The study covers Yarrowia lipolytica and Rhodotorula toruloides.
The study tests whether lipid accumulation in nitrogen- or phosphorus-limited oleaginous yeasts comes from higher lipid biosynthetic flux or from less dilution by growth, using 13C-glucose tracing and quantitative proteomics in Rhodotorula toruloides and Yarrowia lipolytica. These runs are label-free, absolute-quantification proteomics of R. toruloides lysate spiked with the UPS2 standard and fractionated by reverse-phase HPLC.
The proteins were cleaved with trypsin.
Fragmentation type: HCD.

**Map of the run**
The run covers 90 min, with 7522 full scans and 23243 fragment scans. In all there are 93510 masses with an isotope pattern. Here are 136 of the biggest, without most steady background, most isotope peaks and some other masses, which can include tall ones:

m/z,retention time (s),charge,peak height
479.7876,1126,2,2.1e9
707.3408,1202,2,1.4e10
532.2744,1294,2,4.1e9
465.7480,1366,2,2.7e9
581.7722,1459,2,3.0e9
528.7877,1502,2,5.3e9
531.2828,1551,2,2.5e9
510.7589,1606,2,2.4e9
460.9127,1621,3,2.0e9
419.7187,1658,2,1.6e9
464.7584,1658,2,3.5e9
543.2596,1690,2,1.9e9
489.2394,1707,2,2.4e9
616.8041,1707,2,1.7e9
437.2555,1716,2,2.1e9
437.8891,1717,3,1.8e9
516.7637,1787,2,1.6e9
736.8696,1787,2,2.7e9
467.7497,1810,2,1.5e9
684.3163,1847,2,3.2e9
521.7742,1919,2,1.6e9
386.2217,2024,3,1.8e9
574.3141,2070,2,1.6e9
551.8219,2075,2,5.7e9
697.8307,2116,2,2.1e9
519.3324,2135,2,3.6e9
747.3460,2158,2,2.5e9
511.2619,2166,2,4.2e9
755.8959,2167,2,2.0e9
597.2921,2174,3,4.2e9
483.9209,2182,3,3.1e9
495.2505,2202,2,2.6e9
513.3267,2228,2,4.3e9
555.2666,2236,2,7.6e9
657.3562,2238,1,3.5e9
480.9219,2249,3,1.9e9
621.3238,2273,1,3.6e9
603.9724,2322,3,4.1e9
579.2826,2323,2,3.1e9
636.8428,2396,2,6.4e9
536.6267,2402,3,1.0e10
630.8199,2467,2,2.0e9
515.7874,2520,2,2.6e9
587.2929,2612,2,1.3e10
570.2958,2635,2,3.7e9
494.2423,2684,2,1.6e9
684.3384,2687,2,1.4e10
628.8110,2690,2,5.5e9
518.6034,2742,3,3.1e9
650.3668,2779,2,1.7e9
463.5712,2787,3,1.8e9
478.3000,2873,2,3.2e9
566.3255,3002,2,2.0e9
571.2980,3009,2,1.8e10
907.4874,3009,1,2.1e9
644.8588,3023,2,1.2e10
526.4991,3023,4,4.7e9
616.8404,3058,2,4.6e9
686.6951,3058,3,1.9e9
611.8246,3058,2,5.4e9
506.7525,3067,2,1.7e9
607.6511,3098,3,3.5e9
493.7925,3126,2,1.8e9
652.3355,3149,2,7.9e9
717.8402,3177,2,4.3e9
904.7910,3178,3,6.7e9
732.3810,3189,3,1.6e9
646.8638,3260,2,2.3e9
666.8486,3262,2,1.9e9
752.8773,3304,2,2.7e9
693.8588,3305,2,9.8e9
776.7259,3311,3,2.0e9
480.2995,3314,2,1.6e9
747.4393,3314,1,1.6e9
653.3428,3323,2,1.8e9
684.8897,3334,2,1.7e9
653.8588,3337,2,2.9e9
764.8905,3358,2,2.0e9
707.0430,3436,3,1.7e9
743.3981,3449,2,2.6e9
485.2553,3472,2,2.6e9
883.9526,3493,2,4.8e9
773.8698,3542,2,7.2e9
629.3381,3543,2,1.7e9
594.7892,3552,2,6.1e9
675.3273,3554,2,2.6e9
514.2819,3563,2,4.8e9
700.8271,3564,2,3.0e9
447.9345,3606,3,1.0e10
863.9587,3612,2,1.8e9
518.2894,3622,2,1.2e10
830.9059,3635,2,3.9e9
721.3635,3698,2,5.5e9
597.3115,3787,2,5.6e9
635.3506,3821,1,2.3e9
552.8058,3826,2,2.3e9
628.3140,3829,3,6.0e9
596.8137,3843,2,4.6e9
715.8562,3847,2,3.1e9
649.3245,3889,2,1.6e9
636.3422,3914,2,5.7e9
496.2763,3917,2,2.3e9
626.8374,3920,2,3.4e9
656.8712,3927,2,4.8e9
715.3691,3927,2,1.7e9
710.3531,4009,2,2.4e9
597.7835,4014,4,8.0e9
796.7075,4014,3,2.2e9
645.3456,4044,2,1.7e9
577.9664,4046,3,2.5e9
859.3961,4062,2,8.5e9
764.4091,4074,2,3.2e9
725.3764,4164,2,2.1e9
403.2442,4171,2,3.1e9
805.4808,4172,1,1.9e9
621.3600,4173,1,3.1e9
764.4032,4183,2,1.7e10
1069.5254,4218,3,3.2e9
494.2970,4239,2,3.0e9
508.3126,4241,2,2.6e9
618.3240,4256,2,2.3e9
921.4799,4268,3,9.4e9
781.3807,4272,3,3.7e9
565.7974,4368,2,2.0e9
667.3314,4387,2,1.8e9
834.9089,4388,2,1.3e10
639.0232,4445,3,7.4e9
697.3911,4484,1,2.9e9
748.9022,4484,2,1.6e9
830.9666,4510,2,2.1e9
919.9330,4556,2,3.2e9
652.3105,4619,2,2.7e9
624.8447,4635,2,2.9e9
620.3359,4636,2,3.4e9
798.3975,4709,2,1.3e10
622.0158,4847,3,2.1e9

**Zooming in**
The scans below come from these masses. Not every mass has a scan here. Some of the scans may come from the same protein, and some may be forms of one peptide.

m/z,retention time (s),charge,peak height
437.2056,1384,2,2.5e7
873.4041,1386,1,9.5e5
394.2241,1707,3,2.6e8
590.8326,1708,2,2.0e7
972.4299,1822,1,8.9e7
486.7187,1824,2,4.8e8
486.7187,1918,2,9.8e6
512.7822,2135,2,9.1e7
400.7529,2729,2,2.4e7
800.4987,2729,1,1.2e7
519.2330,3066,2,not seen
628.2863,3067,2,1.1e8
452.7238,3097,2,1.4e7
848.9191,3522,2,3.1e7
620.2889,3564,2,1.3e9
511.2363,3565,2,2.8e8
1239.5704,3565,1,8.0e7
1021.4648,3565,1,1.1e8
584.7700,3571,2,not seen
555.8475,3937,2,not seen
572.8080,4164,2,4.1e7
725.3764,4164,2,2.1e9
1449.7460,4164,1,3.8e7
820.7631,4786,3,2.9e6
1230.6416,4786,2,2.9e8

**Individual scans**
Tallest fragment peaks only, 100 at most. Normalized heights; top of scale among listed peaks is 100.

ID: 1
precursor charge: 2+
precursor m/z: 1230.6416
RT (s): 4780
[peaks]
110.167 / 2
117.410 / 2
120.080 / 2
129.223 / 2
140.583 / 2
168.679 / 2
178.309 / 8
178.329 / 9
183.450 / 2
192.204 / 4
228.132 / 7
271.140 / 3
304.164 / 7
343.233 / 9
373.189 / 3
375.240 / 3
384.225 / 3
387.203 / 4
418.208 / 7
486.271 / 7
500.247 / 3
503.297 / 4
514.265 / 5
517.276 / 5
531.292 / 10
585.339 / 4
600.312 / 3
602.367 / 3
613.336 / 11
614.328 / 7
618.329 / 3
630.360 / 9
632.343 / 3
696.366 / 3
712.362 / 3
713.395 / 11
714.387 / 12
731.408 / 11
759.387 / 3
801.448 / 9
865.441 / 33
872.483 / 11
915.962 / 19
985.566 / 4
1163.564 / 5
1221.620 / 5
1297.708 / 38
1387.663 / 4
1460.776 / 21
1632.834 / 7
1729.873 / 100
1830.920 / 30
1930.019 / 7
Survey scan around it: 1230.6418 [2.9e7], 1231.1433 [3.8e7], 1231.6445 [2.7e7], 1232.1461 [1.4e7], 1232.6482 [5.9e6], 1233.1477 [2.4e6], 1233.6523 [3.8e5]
Explained peaks: y17 (1729.873), y13 (1297.708), y17²⁺ (865.441), y18 (1830.920), y14 (1460.776), y18²⁺ (915.962), b7-NH3 (714.387), b6-NH3 (613.336), y9 (872.483), b7-H2O (713.395), b7 (731.408), b5 (531.292), b6 (630.360), y3 (343.233), y8 (801.448), b2 (228.132), y16 (1632.834), internal-VGF (304.164), internal-NVGF (418.208), b5-NH3 (514.265), b11 (1163.564), a5 (503.297), y10 (985.566), b4 (384.225), a6 (602.367), internal-NVG (271.140), F immonium (120.080)
Match: INVGFVTPGDYPNTIASGSLNPVK [almost certain, 99%]
From: asparaginase (FGENESH: predicted gene_11.311, A0A0K3CJV7)

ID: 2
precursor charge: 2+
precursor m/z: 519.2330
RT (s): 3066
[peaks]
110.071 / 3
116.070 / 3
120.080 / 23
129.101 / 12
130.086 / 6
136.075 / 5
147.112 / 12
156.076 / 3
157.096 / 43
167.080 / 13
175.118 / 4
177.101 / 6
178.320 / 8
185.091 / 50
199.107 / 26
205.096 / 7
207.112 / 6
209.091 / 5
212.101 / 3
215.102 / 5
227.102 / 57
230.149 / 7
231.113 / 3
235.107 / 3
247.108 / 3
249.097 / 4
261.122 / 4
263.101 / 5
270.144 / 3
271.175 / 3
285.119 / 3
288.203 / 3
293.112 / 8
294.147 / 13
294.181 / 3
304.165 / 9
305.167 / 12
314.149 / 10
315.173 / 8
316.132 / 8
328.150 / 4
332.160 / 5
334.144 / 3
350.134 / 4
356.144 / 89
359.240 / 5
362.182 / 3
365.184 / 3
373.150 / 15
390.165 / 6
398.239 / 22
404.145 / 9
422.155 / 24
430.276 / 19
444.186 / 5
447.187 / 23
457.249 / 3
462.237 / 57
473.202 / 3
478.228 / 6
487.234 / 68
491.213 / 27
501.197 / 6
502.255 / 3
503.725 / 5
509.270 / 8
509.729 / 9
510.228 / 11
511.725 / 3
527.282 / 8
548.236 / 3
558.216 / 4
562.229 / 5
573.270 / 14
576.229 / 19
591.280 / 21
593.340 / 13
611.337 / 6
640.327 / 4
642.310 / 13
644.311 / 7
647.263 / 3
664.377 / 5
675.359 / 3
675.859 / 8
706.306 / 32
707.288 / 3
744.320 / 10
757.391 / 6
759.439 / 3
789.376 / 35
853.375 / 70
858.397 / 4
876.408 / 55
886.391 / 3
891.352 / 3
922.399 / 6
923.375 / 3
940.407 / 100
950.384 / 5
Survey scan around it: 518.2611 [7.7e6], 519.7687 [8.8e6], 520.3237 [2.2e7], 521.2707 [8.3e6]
Explained peaks: y8 (940.407), y7 (853.375), parent-CH4SO²⁺ (487.234), internal-EP (227.102), y4 (462.237), y8-CH4SO (876.408), b2 (185.091), a2 (157.096), y7-CH4SO (789.376), y6 (706.306), internal-EP-CO (199.107), b4 (447.187), F immonium (120.080), y4-CH4SO (398.239), y5 (591.280), b5 (576.229), y5-H2O (573.270), b2-H2O (167.080), y6-CH4SO (642.310), y2 (294.147), y1-H2O (129.101), y1 (147.112), parent-H2O²⁺ (510.228), b7 (744.320), b3-H2O (314.149), a3 (304.165), y5-CH4SO (527.282), internal-PAM[Oxidation] (316.132), y2-CH4SO (230.149), internal-SF-CO (207.112), y8-H2O (922.399), y1-NH3 (130.086), b3 (332.160), internal-FD (263.101), internal-EP-H2O (209.091), internal-SFD (350.134), b5-H2O (558.216), internal-SF (235.107), a5 (548.236), y3 (365.184), b8 (891.352), y8-NH3 (923.375)
Match: PSFDEPAM[Oxidation]K [almost certain, 99%]
From: Aminopeptidase (FGENESH: predicted gene_1.624, A0A0K3C7F8)

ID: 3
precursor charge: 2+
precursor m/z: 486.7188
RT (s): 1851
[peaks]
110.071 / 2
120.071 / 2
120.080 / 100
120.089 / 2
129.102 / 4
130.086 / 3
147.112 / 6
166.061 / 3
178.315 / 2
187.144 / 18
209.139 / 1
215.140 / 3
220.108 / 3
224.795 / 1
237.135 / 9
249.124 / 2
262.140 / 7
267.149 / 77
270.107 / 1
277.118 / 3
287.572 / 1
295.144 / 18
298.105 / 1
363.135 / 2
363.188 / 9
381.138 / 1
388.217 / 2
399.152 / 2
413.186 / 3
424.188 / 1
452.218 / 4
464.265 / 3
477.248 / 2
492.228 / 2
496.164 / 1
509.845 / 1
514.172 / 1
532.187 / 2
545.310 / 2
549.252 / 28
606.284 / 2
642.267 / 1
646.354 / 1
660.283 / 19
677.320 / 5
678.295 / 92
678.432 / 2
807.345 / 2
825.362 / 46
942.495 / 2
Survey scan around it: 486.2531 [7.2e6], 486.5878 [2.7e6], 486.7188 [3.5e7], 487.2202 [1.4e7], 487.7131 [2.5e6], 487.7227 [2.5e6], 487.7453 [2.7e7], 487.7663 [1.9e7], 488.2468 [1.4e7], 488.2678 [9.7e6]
Explained peaks: F immonium (120.080), y6 (678.295), a2 (267.149), y7 (825.362), y5 (549.252), y6-H2O (660.283), b2 (295.144), y3 (363.188), y2 (262.140), y1 (147.112), y1-H2O (129.102), internal-FE (277.118), y7²⁺ (413.186), y1-NH3 (130.086), internal-FE-CO (249.124), y7-H2O (807.345), y4 (492.228), b3 (424.188)
Match: FFEGETDK [almost certain, 99%]
From: Aminopeptidase (FGENESH: predicted gene_1.624, A0A0K3C7F8)

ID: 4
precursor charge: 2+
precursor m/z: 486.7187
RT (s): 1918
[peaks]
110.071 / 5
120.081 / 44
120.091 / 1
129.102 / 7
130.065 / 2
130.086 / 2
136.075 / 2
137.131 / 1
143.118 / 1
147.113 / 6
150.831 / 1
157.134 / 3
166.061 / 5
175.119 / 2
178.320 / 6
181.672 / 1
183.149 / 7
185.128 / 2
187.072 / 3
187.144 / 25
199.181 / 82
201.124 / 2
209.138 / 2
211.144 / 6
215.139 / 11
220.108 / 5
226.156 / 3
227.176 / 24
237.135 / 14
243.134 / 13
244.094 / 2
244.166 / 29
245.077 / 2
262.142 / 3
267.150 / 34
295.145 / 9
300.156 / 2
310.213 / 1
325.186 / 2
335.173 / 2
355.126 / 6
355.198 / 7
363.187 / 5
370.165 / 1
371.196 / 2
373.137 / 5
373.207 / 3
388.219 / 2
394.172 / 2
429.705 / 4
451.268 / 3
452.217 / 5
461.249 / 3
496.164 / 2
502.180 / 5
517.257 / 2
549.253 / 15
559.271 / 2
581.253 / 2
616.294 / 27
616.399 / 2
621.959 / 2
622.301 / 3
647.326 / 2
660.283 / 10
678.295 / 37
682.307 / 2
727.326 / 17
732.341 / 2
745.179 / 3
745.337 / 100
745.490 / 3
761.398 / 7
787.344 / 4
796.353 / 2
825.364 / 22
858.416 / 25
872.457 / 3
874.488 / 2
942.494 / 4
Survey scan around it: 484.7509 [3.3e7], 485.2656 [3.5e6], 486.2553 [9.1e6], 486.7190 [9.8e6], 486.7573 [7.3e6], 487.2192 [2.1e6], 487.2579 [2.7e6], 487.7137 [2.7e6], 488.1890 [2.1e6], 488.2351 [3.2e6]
Same precursor as scan 3. The peaks in common include that scan's b2, y1, y2, y3, y5, y6 and y7.
Explained peaks: F immonium (120.081), y6 (678.295), a2 (267.150), y7 (825.364), y5 (549.253), y6-H2O (660.283), b2 (295.145), y1-H2O (129.102), y1 (147.113), y3 (363.187), y2 (262.142), y1-NH3 (130.086)
Match: FFEGETDK [almost certain, 99%]
From: Aminopeptidase (FGENESH: predicted gene_1.624, A0A0K3C7F8)

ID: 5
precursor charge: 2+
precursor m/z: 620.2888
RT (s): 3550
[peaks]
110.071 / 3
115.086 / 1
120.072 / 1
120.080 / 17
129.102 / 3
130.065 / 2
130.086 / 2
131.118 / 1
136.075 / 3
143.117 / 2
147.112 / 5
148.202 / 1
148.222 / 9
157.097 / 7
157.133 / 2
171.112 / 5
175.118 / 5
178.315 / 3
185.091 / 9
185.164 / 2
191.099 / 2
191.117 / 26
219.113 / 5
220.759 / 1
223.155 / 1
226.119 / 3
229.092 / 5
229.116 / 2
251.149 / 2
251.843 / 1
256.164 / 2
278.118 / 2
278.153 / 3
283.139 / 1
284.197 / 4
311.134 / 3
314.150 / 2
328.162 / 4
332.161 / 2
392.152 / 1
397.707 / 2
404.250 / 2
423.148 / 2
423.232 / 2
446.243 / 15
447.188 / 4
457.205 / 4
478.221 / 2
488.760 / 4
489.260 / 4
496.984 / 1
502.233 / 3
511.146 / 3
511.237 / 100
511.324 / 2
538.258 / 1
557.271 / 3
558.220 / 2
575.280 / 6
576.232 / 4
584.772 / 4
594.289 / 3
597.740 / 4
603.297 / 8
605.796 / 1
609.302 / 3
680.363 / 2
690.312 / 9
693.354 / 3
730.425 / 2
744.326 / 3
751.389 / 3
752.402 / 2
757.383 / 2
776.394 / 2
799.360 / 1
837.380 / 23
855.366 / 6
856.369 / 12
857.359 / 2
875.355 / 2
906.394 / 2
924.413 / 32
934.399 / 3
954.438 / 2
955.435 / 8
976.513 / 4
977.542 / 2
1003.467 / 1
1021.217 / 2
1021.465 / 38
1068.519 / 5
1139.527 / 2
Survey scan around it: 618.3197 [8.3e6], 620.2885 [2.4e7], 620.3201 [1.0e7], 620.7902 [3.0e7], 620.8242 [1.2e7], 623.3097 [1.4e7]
Explained peaks: y9²⁺ (511.237), y9 (1021.465), y8 (924.413), a2 (191.117), y7 (837.380), F immonium (120.080), y4 (446.243), internal-PS (185.091), y6 (690.312), internal-PS-CO (157.097), y5 (575.280), b2 (219.113), y1 (147.112), internal-PSFD (447.188), internal-PSFDE (576.232), y10²⁺ (584.772), y2 (278.153), y9-H2O²⁺ (502.233), y1-H2O (129.102), y5-H2O (557.271), y1-NH3 (130.086), y8-H2O (906.394), y3-NH3 (332.161)
Match: AFPSFDEPAMK [almost certain, 99%]
From: Aminopeptidase (FGENESH: predicted gene_1.624, A0A0K3C7F8)

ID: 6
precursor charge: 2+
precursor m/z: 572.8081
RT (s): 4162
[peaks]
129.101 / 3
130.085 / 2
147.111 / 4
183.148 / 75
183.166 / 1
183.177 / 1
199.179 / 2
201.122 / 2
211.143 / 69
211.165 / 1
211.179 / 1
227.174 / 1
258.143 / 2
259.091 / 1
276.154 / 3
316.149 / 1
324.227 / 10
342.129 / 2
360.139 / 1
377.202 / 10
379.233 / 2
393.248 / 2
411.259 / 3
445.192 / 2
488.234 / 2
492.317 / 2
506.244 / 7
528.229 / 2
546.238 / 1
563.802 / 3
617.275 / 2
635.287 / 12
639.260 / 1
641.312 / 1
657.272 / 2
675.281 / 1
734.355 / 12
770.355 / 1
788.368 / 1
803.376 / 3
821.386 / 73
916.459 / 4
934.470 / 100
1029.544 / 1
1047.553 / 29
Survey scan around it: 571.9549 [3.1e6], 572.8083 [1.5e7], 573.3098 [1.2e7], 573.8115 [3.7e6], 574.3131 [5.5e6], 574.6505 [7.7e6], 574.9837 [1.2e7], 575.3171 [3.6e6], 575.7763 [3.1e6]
Explained peaks: y8 (934.470), a2 (183.148), y7 (821.386), b2 (211.143), y9 (1047.553), y6 (734.355), y5 (635.287), b3 (324.227), y3 (377.202), y4 (506.244), y8-H2O (916.459), y1 (147.111), b4 (411.259), y7-H2O (803.376), y2 (276.154), y1-H2O (129.101), parent-H2O²⁺ (563.802), b4-H2O (393.248), internal-LI-CO (199.179), y5-H2O (617.275), y4-H2O (488.234), y2-H2O (258.143), y1-NH3 (130.085), internal-SVEE (445.192), internal-IS (201.122), internal-EET-H2O (342.129), b5-H2O (492.317), y9-H2O (1029.544), internal-SVE (316.149), internal-EE (259.091), internal-LI (227.174), internal-EET (360.139)
Match: PLISVEETEK [almost certain, 99%]
From: Aminopeptidase (FGENESH: predicted gene_1.624, A0A0K3C7F8)

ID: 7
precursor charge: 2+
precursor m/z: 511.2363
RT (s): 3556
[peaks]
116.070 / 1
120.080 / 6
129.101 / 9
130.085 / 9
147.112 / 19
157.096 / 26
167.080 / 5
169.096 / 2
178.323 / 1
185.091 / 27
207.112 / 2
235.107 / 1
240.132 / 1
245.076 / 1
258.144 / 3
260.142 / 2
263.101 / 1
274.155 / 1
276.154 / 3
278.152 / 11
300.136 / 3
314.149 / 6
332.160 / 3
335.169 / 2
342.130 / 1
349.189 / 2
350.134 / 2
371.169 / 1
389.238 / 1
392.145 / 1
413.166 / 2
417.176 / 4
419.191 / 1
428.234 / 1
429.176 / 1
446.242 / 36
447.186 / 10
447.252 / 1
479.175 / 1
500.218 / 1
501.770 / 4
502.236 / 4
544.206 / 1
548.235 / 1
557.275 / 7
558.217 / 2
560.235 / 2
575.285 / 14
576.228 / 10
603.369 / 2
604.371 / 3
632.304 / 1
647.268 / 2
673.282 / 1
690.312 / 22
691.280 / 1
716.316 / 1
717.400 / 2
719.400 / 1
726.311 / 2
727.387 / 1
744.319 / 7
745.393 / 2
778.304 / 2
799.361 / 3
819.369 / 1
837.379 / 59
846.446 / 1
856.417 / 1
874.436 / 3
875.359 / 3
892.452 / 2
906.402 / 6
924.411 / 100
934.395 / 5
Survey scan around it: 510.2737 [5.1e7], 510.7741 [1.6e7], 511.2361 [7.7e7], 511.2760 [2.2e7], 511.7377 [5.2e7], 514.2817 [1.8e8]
Against scan 2, the neutral mass is about 15.99 Da lighter. Recurring here: scan 2's b2, b3, b4, b5, b7 and y1. Moved by the same mass: scan 2's b8 to 875.359, y2 to 278.152, y3 to 349.189, y4 to 446.242, y5 to 575.285.
Explained peaks: y8 (924.411), y7 (837.379), y4 (446.242), b2 (185.091), a2 (157.096), y6 (690.312), y1 (147.112), y5 (575.285), y2 (278.152), b5 (576.228), b4 (447.186), y1-H2O (129.101), y1-NH3 (130.085), y5-H2O (557.275), b7 (744.319), b3-H2O (314.149), F immonium (120.080), y8-H2O (906.402), b2-H2O (167.080), b8 (875.359), internal-PAM (300.136), b3 (332.160), y3 (349.189), internal-SF-CO (207.112), internal-PA (169.096), internal-SFD (350.134), internal-DEPA (413.166), y2-H2O (260.142), b5-H2O (558.217), b7-H2O (726.311), internal-FD (263.101), internal-SFDE (479.175), internal-DE (245.076), internal-SF (235.107), internal-FDE (392.145), y7²⁺ (419.191), b4-H2O (429.176), y4-H2O (428.234), a5 (548.235), y7-H2O (819.369), b6 (673.282), internal-DEP (342.130)
Match: PSFDEPAMK [almost certain, 99%]
From: Aminopeptidase (FGENESH: predicted gene_1.624, A0A0K3C7F8)

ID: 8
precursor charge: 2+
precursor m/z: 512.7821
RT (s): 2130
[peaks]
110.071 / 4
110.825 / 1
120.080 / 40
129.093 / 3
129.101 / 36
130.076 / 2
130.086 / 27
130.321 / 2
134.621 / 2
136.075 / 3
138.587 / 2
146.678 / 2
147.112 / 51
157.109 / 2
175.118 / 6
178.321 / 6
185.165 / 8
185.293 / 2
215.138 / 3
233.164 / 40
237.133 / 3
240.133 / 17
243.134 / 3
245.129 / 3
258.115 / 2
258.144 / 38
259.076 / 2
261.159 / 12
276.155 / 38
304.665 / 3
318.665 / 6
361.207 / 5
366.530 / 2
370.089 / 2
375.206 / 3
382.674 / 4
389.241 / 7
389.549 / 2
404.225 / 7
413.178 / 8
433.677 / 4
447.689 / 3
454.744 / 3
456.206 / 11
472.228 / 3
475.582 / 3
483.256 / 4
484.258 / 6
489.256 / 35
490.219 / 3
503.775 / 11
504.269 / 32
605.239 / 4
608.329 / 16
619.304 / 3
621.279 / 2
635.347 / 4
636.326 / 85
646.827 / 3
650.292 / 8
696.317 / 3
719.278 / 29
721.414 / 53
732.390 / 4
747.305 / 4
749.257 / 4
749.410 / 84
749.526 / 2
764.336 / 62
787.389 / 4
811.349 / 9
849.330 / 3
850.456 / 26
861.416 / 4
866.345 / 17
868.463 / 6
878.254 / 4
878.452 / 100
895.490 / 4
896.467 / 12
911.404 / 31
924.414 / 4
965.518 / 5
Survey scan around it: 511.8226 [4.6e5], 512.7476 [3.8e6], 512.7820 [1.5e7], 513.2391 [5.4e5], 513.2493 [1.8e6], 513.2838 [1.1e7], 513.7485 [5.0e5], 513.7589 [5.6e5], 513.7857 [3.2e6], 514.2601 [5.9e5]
Explained peaks: b7 (878.452), b5 (636.326), b6 (749.410), a6 (721.414), y1 (147.112), F immonium (120.080), internal-FI-CO (233.164), y2-H2O (258.144), y2 (276.155), y1-H2O (129.101), b4 (489.256), parent-NH3²⁺ (504.269), y1-NH3 (130.086), y7-H2O (850.456), a5 (608.329), internal-FI (261.159), parent-H2O²⁺ (503.775), y3 (389.241), y7 (868.463), b5²⁺ (318.665), b7-NH3 (861.416), b6-NH3 (732.390), internal-IE-CO (215.138), b6²⁺ (375.206), internal-IE (243.134), b4-NH3 (472.228), b5-NH3 (619.304), b4²⁺ (245.129)
Match: RFGQFIEK [more likely than not, 65%]
From: Aminopeptidase (FGENESH: predicted gene_1.624, A0A0K3C7F8), if the peptide is right

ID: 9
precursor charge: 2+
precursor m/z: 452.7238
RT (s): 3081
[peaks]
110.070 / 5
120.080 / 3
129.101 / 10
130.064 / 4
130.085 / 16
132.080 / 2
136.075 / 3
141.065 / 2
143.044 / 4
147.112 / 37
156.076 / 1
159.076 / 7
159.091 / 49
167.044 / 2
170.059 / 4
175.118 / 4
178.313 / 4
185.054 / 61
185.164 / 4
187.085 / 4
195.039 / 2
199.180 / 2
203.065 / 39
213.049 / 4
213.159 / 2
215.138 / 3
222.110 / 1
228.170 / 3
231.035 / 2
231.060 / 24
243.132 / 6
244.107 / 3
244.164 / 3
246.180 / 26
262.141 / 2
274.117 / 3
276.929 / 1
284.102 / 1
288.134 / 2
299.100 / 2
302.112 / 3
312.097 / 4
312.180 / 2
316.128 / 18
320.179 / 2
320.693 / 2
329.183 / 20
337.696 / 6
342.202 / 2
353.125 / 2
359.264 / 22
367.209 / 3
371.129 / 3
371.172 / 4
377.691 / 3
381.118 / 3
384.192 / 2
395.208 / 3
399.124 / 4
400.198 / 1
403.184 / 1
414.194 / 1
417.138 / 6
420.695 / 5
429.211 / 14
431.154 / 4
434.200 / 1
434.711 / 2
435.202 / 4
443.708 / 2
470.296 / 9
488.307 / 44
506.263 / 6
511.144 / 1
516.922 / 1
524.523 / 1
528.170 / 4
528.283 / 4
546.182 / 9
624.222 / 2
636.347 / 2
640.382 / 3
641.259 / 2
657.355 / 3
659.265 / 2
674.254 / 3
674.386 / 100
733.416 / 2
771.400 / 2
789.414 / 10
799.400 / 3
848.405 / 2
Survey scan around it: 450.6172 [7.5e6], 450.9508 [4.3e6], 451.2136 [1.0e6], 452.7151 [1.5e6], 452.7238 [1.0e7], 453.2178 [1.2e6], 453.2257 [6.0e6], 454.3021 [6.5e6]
Explained peaks: y5 (674.386), W immonium (159.091), y4 (488.307), a2 (203.065), y1 (147.112), y2 (246.180), b2 (231.060), y3 (359.264), y5-NH3²⁺ (329.183), internal-WE (316.128), y1-NH3 (130.085), internal-WEI (429.211), y1-H2O (129.101), y6 (789.414), b4 (546.182), y4-H2O (470.296), b3 (417.138), y5²⁺ (337.696), internal-EI (243.132), b2-H2O (213.049), b4-H2O (528.170), internal-WEIV (528.283), internal-DWE (431.154), b3-H2O (399.124), internal-IV-CO (185.164), internal-DW-CO (274.117), y2-H2O (228.170), y6²⁺ (395.208), internal-DW (302.112), y5-NH3 (657.355), internal-EI-CO (215.138), b5 (659.265), b5-H2O (641.259), internal-IV (213.159), internal-WE-CO (288.134), y6-H2O (771.400), internal-EIV (342.202)
Match: DDWEIVK [almost certain, 99%]
From: Aminopeptidase (FGENESH: predicted gene_1.624, A0A0K3C7F8)

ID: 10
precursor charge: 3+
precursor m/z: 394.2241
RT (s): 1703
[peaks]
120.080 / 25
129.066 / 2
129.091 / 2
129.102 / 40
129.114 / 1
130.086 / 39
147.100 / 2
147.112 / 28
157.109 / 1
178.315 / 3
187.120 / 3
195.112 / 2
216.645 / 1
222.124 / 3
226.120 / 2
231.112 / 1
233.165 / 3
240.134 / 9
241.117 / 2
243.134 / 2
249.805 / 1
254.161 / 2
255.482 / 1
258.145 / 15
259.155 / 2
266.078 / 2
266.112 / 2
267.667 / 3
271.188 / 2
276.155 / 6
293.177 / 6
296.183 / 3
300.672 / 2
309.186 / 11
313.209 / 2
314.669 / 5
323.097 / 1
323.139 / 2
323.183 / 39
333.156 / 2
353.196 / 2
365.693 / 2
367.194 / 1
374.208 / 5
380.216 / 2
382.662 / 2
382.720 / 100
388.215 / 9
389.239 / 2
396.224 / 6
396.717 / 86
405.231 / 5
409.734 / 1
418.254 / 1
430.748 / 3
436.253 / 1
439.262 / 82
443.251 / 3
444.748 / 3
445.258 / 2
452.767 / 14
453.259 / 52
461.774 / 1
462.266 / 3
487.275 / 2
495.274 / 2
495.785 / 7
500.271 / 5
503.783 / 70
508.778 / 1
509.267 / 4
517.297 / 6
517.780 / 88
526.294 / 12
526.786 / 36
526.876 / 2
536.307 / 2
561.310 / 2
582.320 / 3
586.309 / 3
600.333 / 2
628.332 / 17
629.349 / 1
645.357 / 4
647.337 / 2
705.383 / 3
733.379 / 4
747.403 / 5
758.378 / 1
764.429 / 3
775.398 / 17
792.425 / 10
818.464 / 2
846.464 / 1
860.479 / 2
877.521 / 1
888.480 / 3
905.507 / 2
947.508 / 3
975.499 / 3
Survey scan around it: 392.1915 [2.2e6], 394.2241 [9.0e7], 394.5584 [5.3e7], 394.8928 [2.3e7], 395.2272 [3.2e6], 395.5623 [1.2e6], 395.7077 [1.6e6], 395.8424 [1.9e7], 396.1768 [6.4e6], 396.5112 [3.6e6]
Explained peaks: b8²⁺ (517.780), b6²⁺ (396.717), b7²⁺ (453.259), y1-H2O (129.102), b5²⁺ (323.183), y1-NH3 (130.086), y1 (147.112), F immonium (120.080), b6-NH3 (775.398), b5-NH3 (628.332), y2-H2O (258.145), b6 (792.425), y2 (276.155), b4 (517.297), b4-NH3 (500.271), b5-NH3²⁺ (314.669), b5 (645.357), b8-NH3²⁺ (509.267), b7-NH3 (888.480), b2-NH3 (296.183), b7-NH3²⁺ (444.748), b3-NH3 (443.251), a6 (764.429), y4 (536.307), b7 (905.507), b4²⁺ (259.155), b2 (313.209), internal-FGQ (333.156), y3 (389.239), y5-NH3 (647.337), internal-IE (243.134), b8-H2O²⁺ (508.778), b2²⁺ (157.109), a1 (129.114)
Match: RRFGQFIEK [almost certain, 99%]
From: Aminopeptidase (FGENESH: predicted gene_1.624, A0A0K3C7F8)

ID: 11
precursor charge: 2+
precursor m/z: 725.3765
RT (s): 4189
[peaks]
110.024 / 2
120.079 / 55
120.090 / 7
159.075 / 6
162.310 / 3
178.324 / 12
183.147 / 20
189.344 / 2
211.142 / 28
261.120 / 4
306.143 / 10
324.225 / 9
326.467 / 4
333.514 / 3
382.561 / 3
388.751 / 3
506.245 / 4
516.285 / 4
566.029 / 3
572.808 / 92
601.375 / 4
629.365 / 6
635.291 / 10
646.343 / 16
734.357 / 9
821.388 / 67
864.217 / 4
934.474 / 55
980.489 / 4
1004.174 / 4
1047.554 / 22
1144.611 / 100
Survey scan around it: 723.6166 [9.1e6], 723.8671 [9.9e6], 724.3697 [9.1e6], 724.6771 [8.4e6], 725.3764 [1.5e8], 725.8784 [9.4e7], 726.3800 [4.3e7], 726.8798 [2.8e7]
Relative to scan 6, the neutral mass is about 305.14 Da heavier. The two peak together, so the shorter may have broken off the longer in the ion source. Shared peaks include that scan's y4, y5, y6, y7, y8 and y9. Moved by the same mass: that scan's b2 to 516.285 (b5 here), b3 to 629.365 (b6 here).
Explained peaks: y10 (1144.611), y10²⁺ (572.808), y7 (821.388), F immonium (120.079), y8 (934.474), internal-PL (211.142), y9 (1047.554), internal-PL-CO (183.147), y11²⁺ (646.343), b3 (306.143), y5 (635.291), y6 (734.357), internal-PLI (324.225), b2 (159.075), b6 (629.365), b5 (516.285), y4 (506.245)
Match: TGFPLISVEETEK [almost certain, 99%]
From: Aminopeptidase (FGENESH: predicted gene_1.624, A0A0K3C7F8)

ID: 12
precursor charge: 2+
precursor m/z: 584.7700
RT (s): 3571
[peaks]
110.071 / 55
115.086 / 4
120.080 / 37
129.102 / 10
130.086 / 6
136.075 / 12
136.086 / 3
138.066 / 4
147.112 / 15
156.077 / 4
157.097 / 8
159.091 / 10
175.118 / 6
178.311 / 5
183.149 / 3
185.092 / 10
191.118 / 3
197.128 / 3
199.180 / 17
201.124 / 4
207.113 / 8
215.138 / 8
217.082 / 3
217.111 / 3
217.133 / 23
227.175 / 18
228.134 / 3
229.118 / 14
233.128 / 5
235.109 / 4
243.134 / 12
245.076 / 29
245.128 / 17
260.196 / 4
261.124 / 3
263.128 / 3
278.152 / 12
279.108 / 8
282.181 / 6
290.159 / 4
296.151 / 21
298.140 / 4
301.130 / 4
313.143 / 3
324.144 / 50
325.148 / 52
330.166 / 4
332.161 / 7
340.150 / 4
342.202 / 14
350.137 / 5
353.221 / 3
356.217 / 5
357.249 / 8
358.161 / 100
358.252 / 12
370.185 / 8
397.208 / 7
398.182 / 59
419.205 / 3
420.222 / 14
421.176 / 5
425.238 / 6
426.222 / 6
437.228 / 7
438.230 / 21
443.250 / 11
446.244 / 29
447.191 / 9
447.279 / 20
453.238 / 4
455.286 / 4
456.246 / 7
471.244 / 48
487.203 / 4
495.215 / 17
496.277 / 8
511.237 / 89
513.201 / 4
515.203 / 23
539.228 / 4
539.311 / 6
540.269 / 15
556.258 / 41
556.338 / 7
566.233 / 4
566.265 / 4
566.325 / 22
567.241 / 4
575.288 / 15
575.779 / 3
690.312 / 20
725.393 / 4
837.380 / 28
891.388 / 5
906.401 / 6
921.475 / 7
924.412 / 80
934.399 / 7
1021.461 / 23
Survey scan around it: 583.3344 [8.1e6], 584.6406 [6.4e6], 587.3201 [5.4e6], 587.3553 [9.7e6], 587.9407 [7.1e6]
Compared with scan 5, this peptide measures about 71.04 Da lighter. The peaks in common include that scan's y2, y4, y5, y6, y7, y8, y9 and y9²⁺.
Explained peaks: y9²⁺ (511.237), y8 (924.412), F immonium (120.080), y4 (446.244), y7 (837.380), a2 (217.133), y9 (1021.461), y6 (690.312), b2 (245.128), y5 (575.288), y1 (147.112), y2 (278.152), y1-H2O (129.102), b3 (332.161), y1-NH3 (130.086), y8-H2O (906.401), internal-SFD (350.137), b8 (891.388), internal-EPA (298.140), y2-NH3 (261.124)
Match: FPSFDEPAMK [almost certain, 99%]
From: Aminopeptidase (FGENESH: predicted gene_1.624, A0A0K3C7F8)

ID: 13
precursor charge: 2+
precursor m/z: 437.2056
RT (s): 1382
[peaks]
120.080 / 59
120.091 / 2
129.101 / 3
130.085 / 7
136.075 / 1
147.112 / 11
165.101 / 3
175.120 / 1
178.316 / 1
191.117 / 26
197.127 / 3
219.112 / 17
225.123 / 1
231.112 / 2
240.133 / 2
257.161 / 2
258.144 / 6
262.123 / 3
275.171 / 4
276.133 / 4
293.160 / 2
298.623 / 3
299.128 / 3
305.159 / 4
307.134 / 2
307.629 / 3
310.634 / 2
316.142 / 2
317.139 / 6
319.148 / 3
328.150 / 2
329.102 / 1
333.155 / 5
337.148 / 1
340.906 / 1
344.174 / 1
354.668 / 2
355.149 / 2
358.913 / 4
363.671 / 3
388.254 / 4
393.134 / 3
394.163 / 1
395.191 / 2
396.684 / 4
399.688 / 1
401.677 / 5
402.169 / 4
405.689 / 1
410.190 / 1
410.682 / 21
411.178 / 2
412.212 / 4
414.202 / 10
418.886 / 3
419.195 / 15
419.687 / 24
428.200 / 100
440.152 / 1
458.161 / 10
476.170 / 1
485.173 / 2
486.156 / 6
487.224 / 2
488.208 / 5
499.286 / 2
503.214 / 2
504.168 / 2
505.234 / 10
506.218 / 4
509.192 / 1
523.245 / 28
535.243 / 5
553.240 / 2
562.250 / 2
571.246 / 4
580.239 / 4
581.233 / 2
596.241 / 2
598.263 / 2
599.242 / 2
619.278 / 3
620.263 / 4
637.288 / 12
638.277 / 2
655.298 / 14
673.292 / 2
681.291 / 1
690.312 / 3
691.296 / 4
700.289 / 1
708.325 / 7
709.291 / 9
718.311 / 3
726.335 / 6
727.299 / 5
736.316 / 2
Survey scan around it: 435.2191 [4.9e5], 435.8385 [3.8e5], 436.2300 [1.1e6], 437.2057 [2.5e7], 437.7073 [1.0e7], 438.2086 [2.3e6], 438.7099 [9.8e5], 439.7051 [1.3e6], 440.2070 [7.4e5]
Explained peaks: parent-H2O²⁺ (428.200), F immonium (120.080), y4-H2O (523.245), a2 (191.117), b2 (219.112), y6 (655.298), y6-H2O (637.288), y1 (147.112), a5 (458.161), b7-H2O (709.291), y1-NH3 (130.085), y7-H2O (708.325), b5 (486.156), y7 (726.335), y2-NH3 (258.144), b4 (333.155), b7 (727.299), a6 (571.246), b3 (276.133), y2 (275.171), y3 (388.254), a4 (305.159), y4-H2O²⁺ (262.123), y6-H2O²⁺ (319.148), y7²⁺ (363.671), y1-H2O (129.101), y2-H2O (257.161), y6-NH3 (638.277), b6-H2O (581.233), b6 (599.242), y6²⁺ (328.150), y7-H2O²⁺ (354.668)
Match: FAGGEIQK with an aluminium ion in place of three protons (+23.958 Da) (unlocalised) [highly likely, 90%]
From: Aminopeptidase (FGENESH: predicted gene_1.624, A0A0K3C7F8)

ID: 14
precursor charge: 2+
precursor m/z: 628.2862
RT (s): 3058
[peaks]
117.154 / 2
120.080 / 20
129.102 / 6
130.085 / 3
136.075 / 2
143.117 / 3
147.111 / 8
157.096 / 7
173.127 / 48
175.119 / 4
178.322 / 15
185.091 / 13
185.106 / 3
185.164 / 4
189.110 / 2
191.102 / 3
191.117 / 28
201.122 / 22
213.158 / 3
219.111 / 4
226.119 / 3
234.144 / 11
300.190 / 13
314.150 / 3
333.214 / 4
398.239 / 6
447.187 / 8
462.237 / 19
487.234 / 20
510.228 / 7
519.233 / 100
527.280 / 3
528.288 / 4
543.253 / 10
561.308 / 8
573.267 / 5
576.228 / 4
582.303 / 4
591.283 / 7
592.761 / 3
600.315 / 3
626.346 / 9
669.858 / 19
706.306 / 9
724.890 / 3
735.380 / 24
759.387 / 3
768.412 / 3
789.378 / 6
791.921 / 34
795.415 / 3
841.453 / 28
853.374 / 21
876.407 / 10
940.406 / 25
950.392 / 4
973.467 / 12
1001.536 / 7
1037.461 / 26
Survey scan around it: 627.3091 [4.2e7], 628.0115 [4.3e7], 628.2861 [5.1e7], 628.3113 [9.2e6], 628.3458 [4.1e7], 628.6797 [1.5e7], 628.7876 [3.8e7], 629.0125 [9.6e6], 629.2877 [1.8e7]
Compared with scan 5, this peptide measures about 15.99 Da heavier. The peaks in common include scan 5's b2 and y1. Shifted by that mass: scan 5's y4 to 462.237, y5 to 591.283, y6 to 706.306, y7 to 853.374, y8 to 940.406.
Explained peaks: y9²⁺ (519.233), a2 (191.117), y9 (1037.461), y8 (940.406), y7 (853.374), y9-CH4SO²⁺ (487.234), F immonium (120.080), y4 (462.237), internal-PS (185.091), y9-CH4SO (973.467), y8-CH4SO (876.407), y6 (706.306), internal-PSFD (447.187), y1 (147.111), y9-H2O²⁺ (510.228), y5 (591.283), internal-PS-CO (157.096), y7-CH4SO (789.378), y4-CH4SO (398.239), y1-H2O (129.102), y5-H2O (573.267), internal-PSFDE (576.228), b2 (219.111), y5-CH4SO (527.280), y10²⁺ (592.761), y1-NH3 (130.085)
Match: AFPSFDEPAM[Oxidation]K [almost certain, 99%]
From: Aminopeptidase (FGENESH: predicted gene_1.624, A0A0K3C7F8)

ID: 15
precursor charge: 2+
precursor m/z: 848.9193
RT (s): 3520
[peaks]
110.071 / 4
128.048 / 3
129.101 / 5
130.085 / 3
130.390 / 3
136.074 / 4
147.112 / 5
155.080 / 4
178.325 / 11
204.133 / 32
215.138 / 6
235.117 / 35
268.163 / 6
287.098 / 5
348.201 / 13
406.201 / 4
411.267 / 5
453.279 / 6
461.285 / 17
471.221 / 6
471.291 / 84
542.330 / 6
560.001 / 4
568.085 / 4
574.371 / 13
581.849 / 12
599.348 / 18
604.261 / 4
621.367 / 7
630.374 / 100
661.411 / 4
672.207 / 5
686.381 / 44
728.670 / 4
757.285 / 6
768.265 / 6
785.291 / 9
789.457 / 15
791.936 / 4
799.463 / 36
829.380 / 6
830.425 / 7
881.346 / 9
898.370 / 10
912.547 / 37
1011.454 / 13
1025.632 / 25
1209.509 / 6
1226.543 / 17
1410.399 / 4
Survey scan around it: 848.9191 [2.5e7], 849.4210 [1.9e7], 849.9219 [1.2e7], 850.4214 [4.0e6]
Explained peaks: y13²⁺ (630.374), y5 (471.291), y8 (686.381), y10 (912.547), y9 (799.463), internal-PH (235.117), y2 (204.133), y11 (1025.632), y7 (599.348), b12 (1226.543), internal-PHII (461.285), b9 (1011.454), internal-PHI (348.201), internal-PHIII (574.371), y12²⁺ (581.849), b8 (898.370), b8-NH3 (881.346), b7 (785.291), y13-H2O²⁺ (621.367), b7-NH3 (768.265), internal-PGI (268.163), a7 (757.285), b12-NH3 (1209.509), y6 (542.330), y1-H2O (129.101), b6 (672.207), b3 (287.098), y1 (147.112), internal-PG (155.080), H immonium (110.071), y1-NH3 (130.085)
Match: DGNC[Trioxidation]PHIIISGAPGIGK [highly likely, 90%]
From: Replication factor C subunit 4 (RHTO0S_08e02564g, A0A061B0W2)

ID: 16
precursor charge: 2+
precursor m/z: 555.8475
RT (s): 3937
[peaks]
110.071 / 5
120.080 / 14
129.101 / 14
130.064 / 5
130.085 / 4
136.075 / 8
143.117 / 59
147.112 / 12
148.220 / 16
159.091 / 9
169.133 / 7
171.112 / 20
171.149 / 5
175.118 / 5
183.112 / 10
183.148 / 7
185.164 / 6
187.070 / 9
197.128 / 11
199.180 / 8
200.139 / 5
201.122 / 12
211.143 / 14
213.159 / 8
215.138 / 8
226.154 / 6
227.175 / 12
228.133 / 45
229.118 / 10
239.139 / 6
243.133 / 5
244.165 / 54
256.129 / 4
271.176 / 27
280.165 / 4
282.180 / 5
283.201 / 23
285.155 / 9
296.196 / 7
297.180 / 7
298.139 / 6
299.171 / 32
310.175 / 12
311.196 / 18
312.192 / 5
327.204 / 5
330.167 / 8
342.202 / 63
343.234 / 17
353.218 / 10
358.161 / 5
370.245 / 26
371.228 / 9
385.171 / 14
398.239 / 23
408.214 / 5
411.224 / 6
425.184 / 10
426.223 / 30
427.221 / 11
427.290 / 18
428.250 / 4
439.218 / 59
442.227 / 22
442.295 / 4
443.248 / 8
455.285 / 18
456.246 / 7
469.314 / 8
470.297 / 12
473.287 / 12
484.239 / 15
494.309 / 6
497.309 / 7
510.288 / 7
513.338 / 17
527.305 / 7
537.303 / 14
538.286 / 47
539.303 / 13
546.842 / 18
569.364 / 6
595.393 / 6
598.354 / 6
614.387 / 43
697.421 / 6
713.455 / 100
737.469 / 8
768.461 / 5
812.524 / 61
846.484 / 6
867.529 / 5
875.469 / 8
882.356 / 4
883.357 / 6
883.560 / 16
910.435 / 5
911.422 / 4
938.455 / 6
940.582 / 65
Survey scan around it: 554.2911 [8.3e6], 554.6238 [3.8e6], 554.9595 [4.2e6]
Explained peaks: y7 (713.455), y10 (940.582), y8 (812.524), a2 (143.117), y2 (244.165), b3 (228.133), y6 (614.387), b4 (299.171), a4 (271.176), a5 (370.245), b5 (398.239), b2 (171.112), parent-H2O²⁺ (546.842), y3 (343.234), y5 (513.338), y9 (883.560), y1-H2O (129.101), y1 (147.112), internal-VT (201.122), internal-VP (197.128), internal-VT-H2O (183.112), internal-AVVT (371.228), internal-IV (213.159), a6 (469.314), internal-VP-CO (169.133), b6 (497.309), y2-H2O (226.154), b7 (598.354), internal-IV-CO (185.164), b10 (867.529), a3 (200.139), internal-GAVV (327.204), b9 (768.461), y1-NH3 (130.085)
Match: GLGAVVTGIVPK [almost certain, 99%]
From: RHTO0S14e02718g1_1 (RHTO0S_14e02718g, A0A061BBP5)

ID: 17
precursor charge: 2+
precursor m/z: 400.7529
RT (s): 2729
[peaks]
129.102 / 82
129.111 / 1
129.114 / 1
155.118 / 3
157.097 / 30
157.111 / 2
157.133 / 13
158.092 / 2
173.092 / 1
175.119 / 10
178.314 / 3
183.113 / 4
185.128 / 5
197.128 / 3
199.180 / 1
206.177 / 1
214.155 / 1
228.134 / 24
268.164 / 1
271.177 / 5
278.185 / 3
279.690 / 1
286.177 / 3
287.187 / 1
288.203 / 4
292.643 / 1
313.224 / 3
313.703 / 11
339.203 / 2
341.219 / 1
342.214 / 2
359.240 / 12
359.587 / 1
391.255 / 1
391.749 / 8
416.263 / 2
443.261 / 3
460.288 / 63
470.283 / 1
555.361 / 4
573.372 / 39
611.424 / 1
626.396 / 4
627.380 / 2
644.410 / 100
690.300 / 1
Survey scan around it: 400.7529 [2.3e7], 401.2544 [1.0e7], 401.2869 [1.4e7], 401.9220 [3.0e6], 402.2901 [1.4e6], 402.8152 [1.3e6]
Explained peaks: y6 (644.410), a2 (129.102), y4 (460.288), y5 (573.372), b2 (157.097), b3 (228.134), internal-AL-CO (157.133), y3 (359.240), y6-H2O²⁺ (313.703), y1 (175.119), parent-H2O²⁺ (391.749), internal-AL (185.128), y2-NH3 (271.177), y5-H2O (555.361), y2 (288.203), y5-H2O²⁺ (278.185), internal-ALT (286.177), y4-NH3 (443.261), a4 (313.224), y3-NH3 (342.214), y6-NH3 (627.380), y1-NH3 (158.092), R immonium (129.114), internal-ALT-H2O (268.164), internal-TA (173.092), y5²⁺ (287.187), b4 (341.219)
Match: GVALTALR [almost certain, 99%]
From: RHTO0S14e02718g1_1 (RHTO0S_14e02718g, A0A061BBP5)

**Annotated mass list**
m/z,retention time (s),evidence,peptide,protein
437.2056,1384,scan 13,"FAGGEIQK and an aluminium ion in place of three protons (+23.958 Da), position not fixed by the fragments",Aminopeptidase (A0A0K3C7F8)
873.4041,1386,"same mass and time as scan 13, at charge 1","FAGGEIQK, carrying an aluminium ion in place of three protons (+23.958 Da) at an undetermined site",Aminopeptidase (A0A0K3C7F8)
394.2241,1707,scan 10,RRFGQFIEK,Aminopeptidase (A0A0K3C7F8)
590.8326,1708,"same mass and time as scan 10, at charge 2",RRFGQFIEK,Aminopeptidase (A0A0K3C7F8)
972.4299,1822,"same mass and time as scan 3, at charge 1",FFEGETDK,Aminopeptidase (A0A0K3C7F8)
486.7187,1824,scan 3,FFEGETDK,Aminopeptidase (A0A0K3C7F8)
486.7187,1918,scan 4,FFEGETDK,Aminopeptidase (A0A0K3C7F8)
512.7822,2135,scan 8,RFGQFIEK (uncertain),"Aminopeptidase (A0A0K3C7F8), if the peptide is right"
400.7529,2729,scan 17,GVALTALR,RHTO0S14e02718g1_1 (A0A061BBP5)
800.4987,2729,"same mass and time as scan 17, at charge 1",GVALTALR,RHTO0S14e02718g1_1 (A0A061BBP5)
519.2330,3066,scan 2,PSFDEPAM[Oxidation]K,Aminopeptidase (A0A0K3C7F8)
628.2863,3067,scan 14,AFPSFDEPAM[Oxidation]K,Aminopeptidase (A0A0K3C7F8)
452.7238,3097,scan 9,DDWEIVK,Aminopeptidase (A0A0K3C7F8)
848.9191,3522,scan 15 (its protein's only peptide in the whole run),DGNC[Trioxidation]PHIIISGAPGIGK,Replication factor C subunit 4 (A0A061B0W2) (rests on one peptide)
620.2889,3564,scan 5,AFPSFDEPAMK,Aminopeptidase (A0A0K3C7F8)
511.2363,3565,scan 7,PSFDEPAMK,Aminopeptidase (A0A0K3C7F8)
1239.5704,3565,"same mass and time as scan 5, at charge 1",AFPSFDEPAMK,Aminopeptidase (A0A0K3C7F8)
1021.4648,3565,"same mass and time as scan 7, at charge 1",PSFDEPAMK,Aminopeptidase (A0A0K3C7F8)
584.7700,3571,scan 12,FPSFDEPAMK,Aminopeptidase (A0A0K3C7F8)
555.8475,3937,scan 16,GLGAVVTGIVPK,RHTO0S14e02718g1_1 (A0A061BBP5)
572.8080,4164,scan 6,PLISVEETEK,Aminopeptidase (A0A0K3C7F8)
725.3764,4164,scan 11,TGFPLISVEETEK,Aminopeptidase (A0A0K3C7F8)
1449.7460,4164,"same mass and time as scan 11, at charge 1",TGFPLISVEETEK,Aminopeptidase (A0A0K3C7F8)
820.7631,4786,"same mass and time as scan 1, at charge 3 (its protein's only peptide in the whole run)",INVGFVTPGDYPNTIASGSLNPVK,asparaginase (A0A0K3CJV7) (rests on one peptide)
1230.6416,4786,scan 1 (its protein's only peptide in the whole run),INVGFVTPGDYPNTIASGSLNPVK,asparaginase (A0A0K3CJV7) (rests on one peptide)

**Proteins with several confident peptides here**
- Scans 2, 3, 4, 5, 6, 7, 9, 10, 11, 12, 13 and 14: 9 peptides of Aminopeptidase (FGENESH: predicted gene_1.624, A0A0K3C7F8). These scans cover residues 96-103, 152-162, 205-212, 239-245, 518-530 and 748-756 of its 938 residues. Scan 8 may belong here too.
- Scans 16 and 17: 2 peptides of RHTO0S14e02718g1_1 (RHTO0S_14e02718g, A0A061BBP5). These scans cover residues 78-89 and 181-188 of its 321 residues.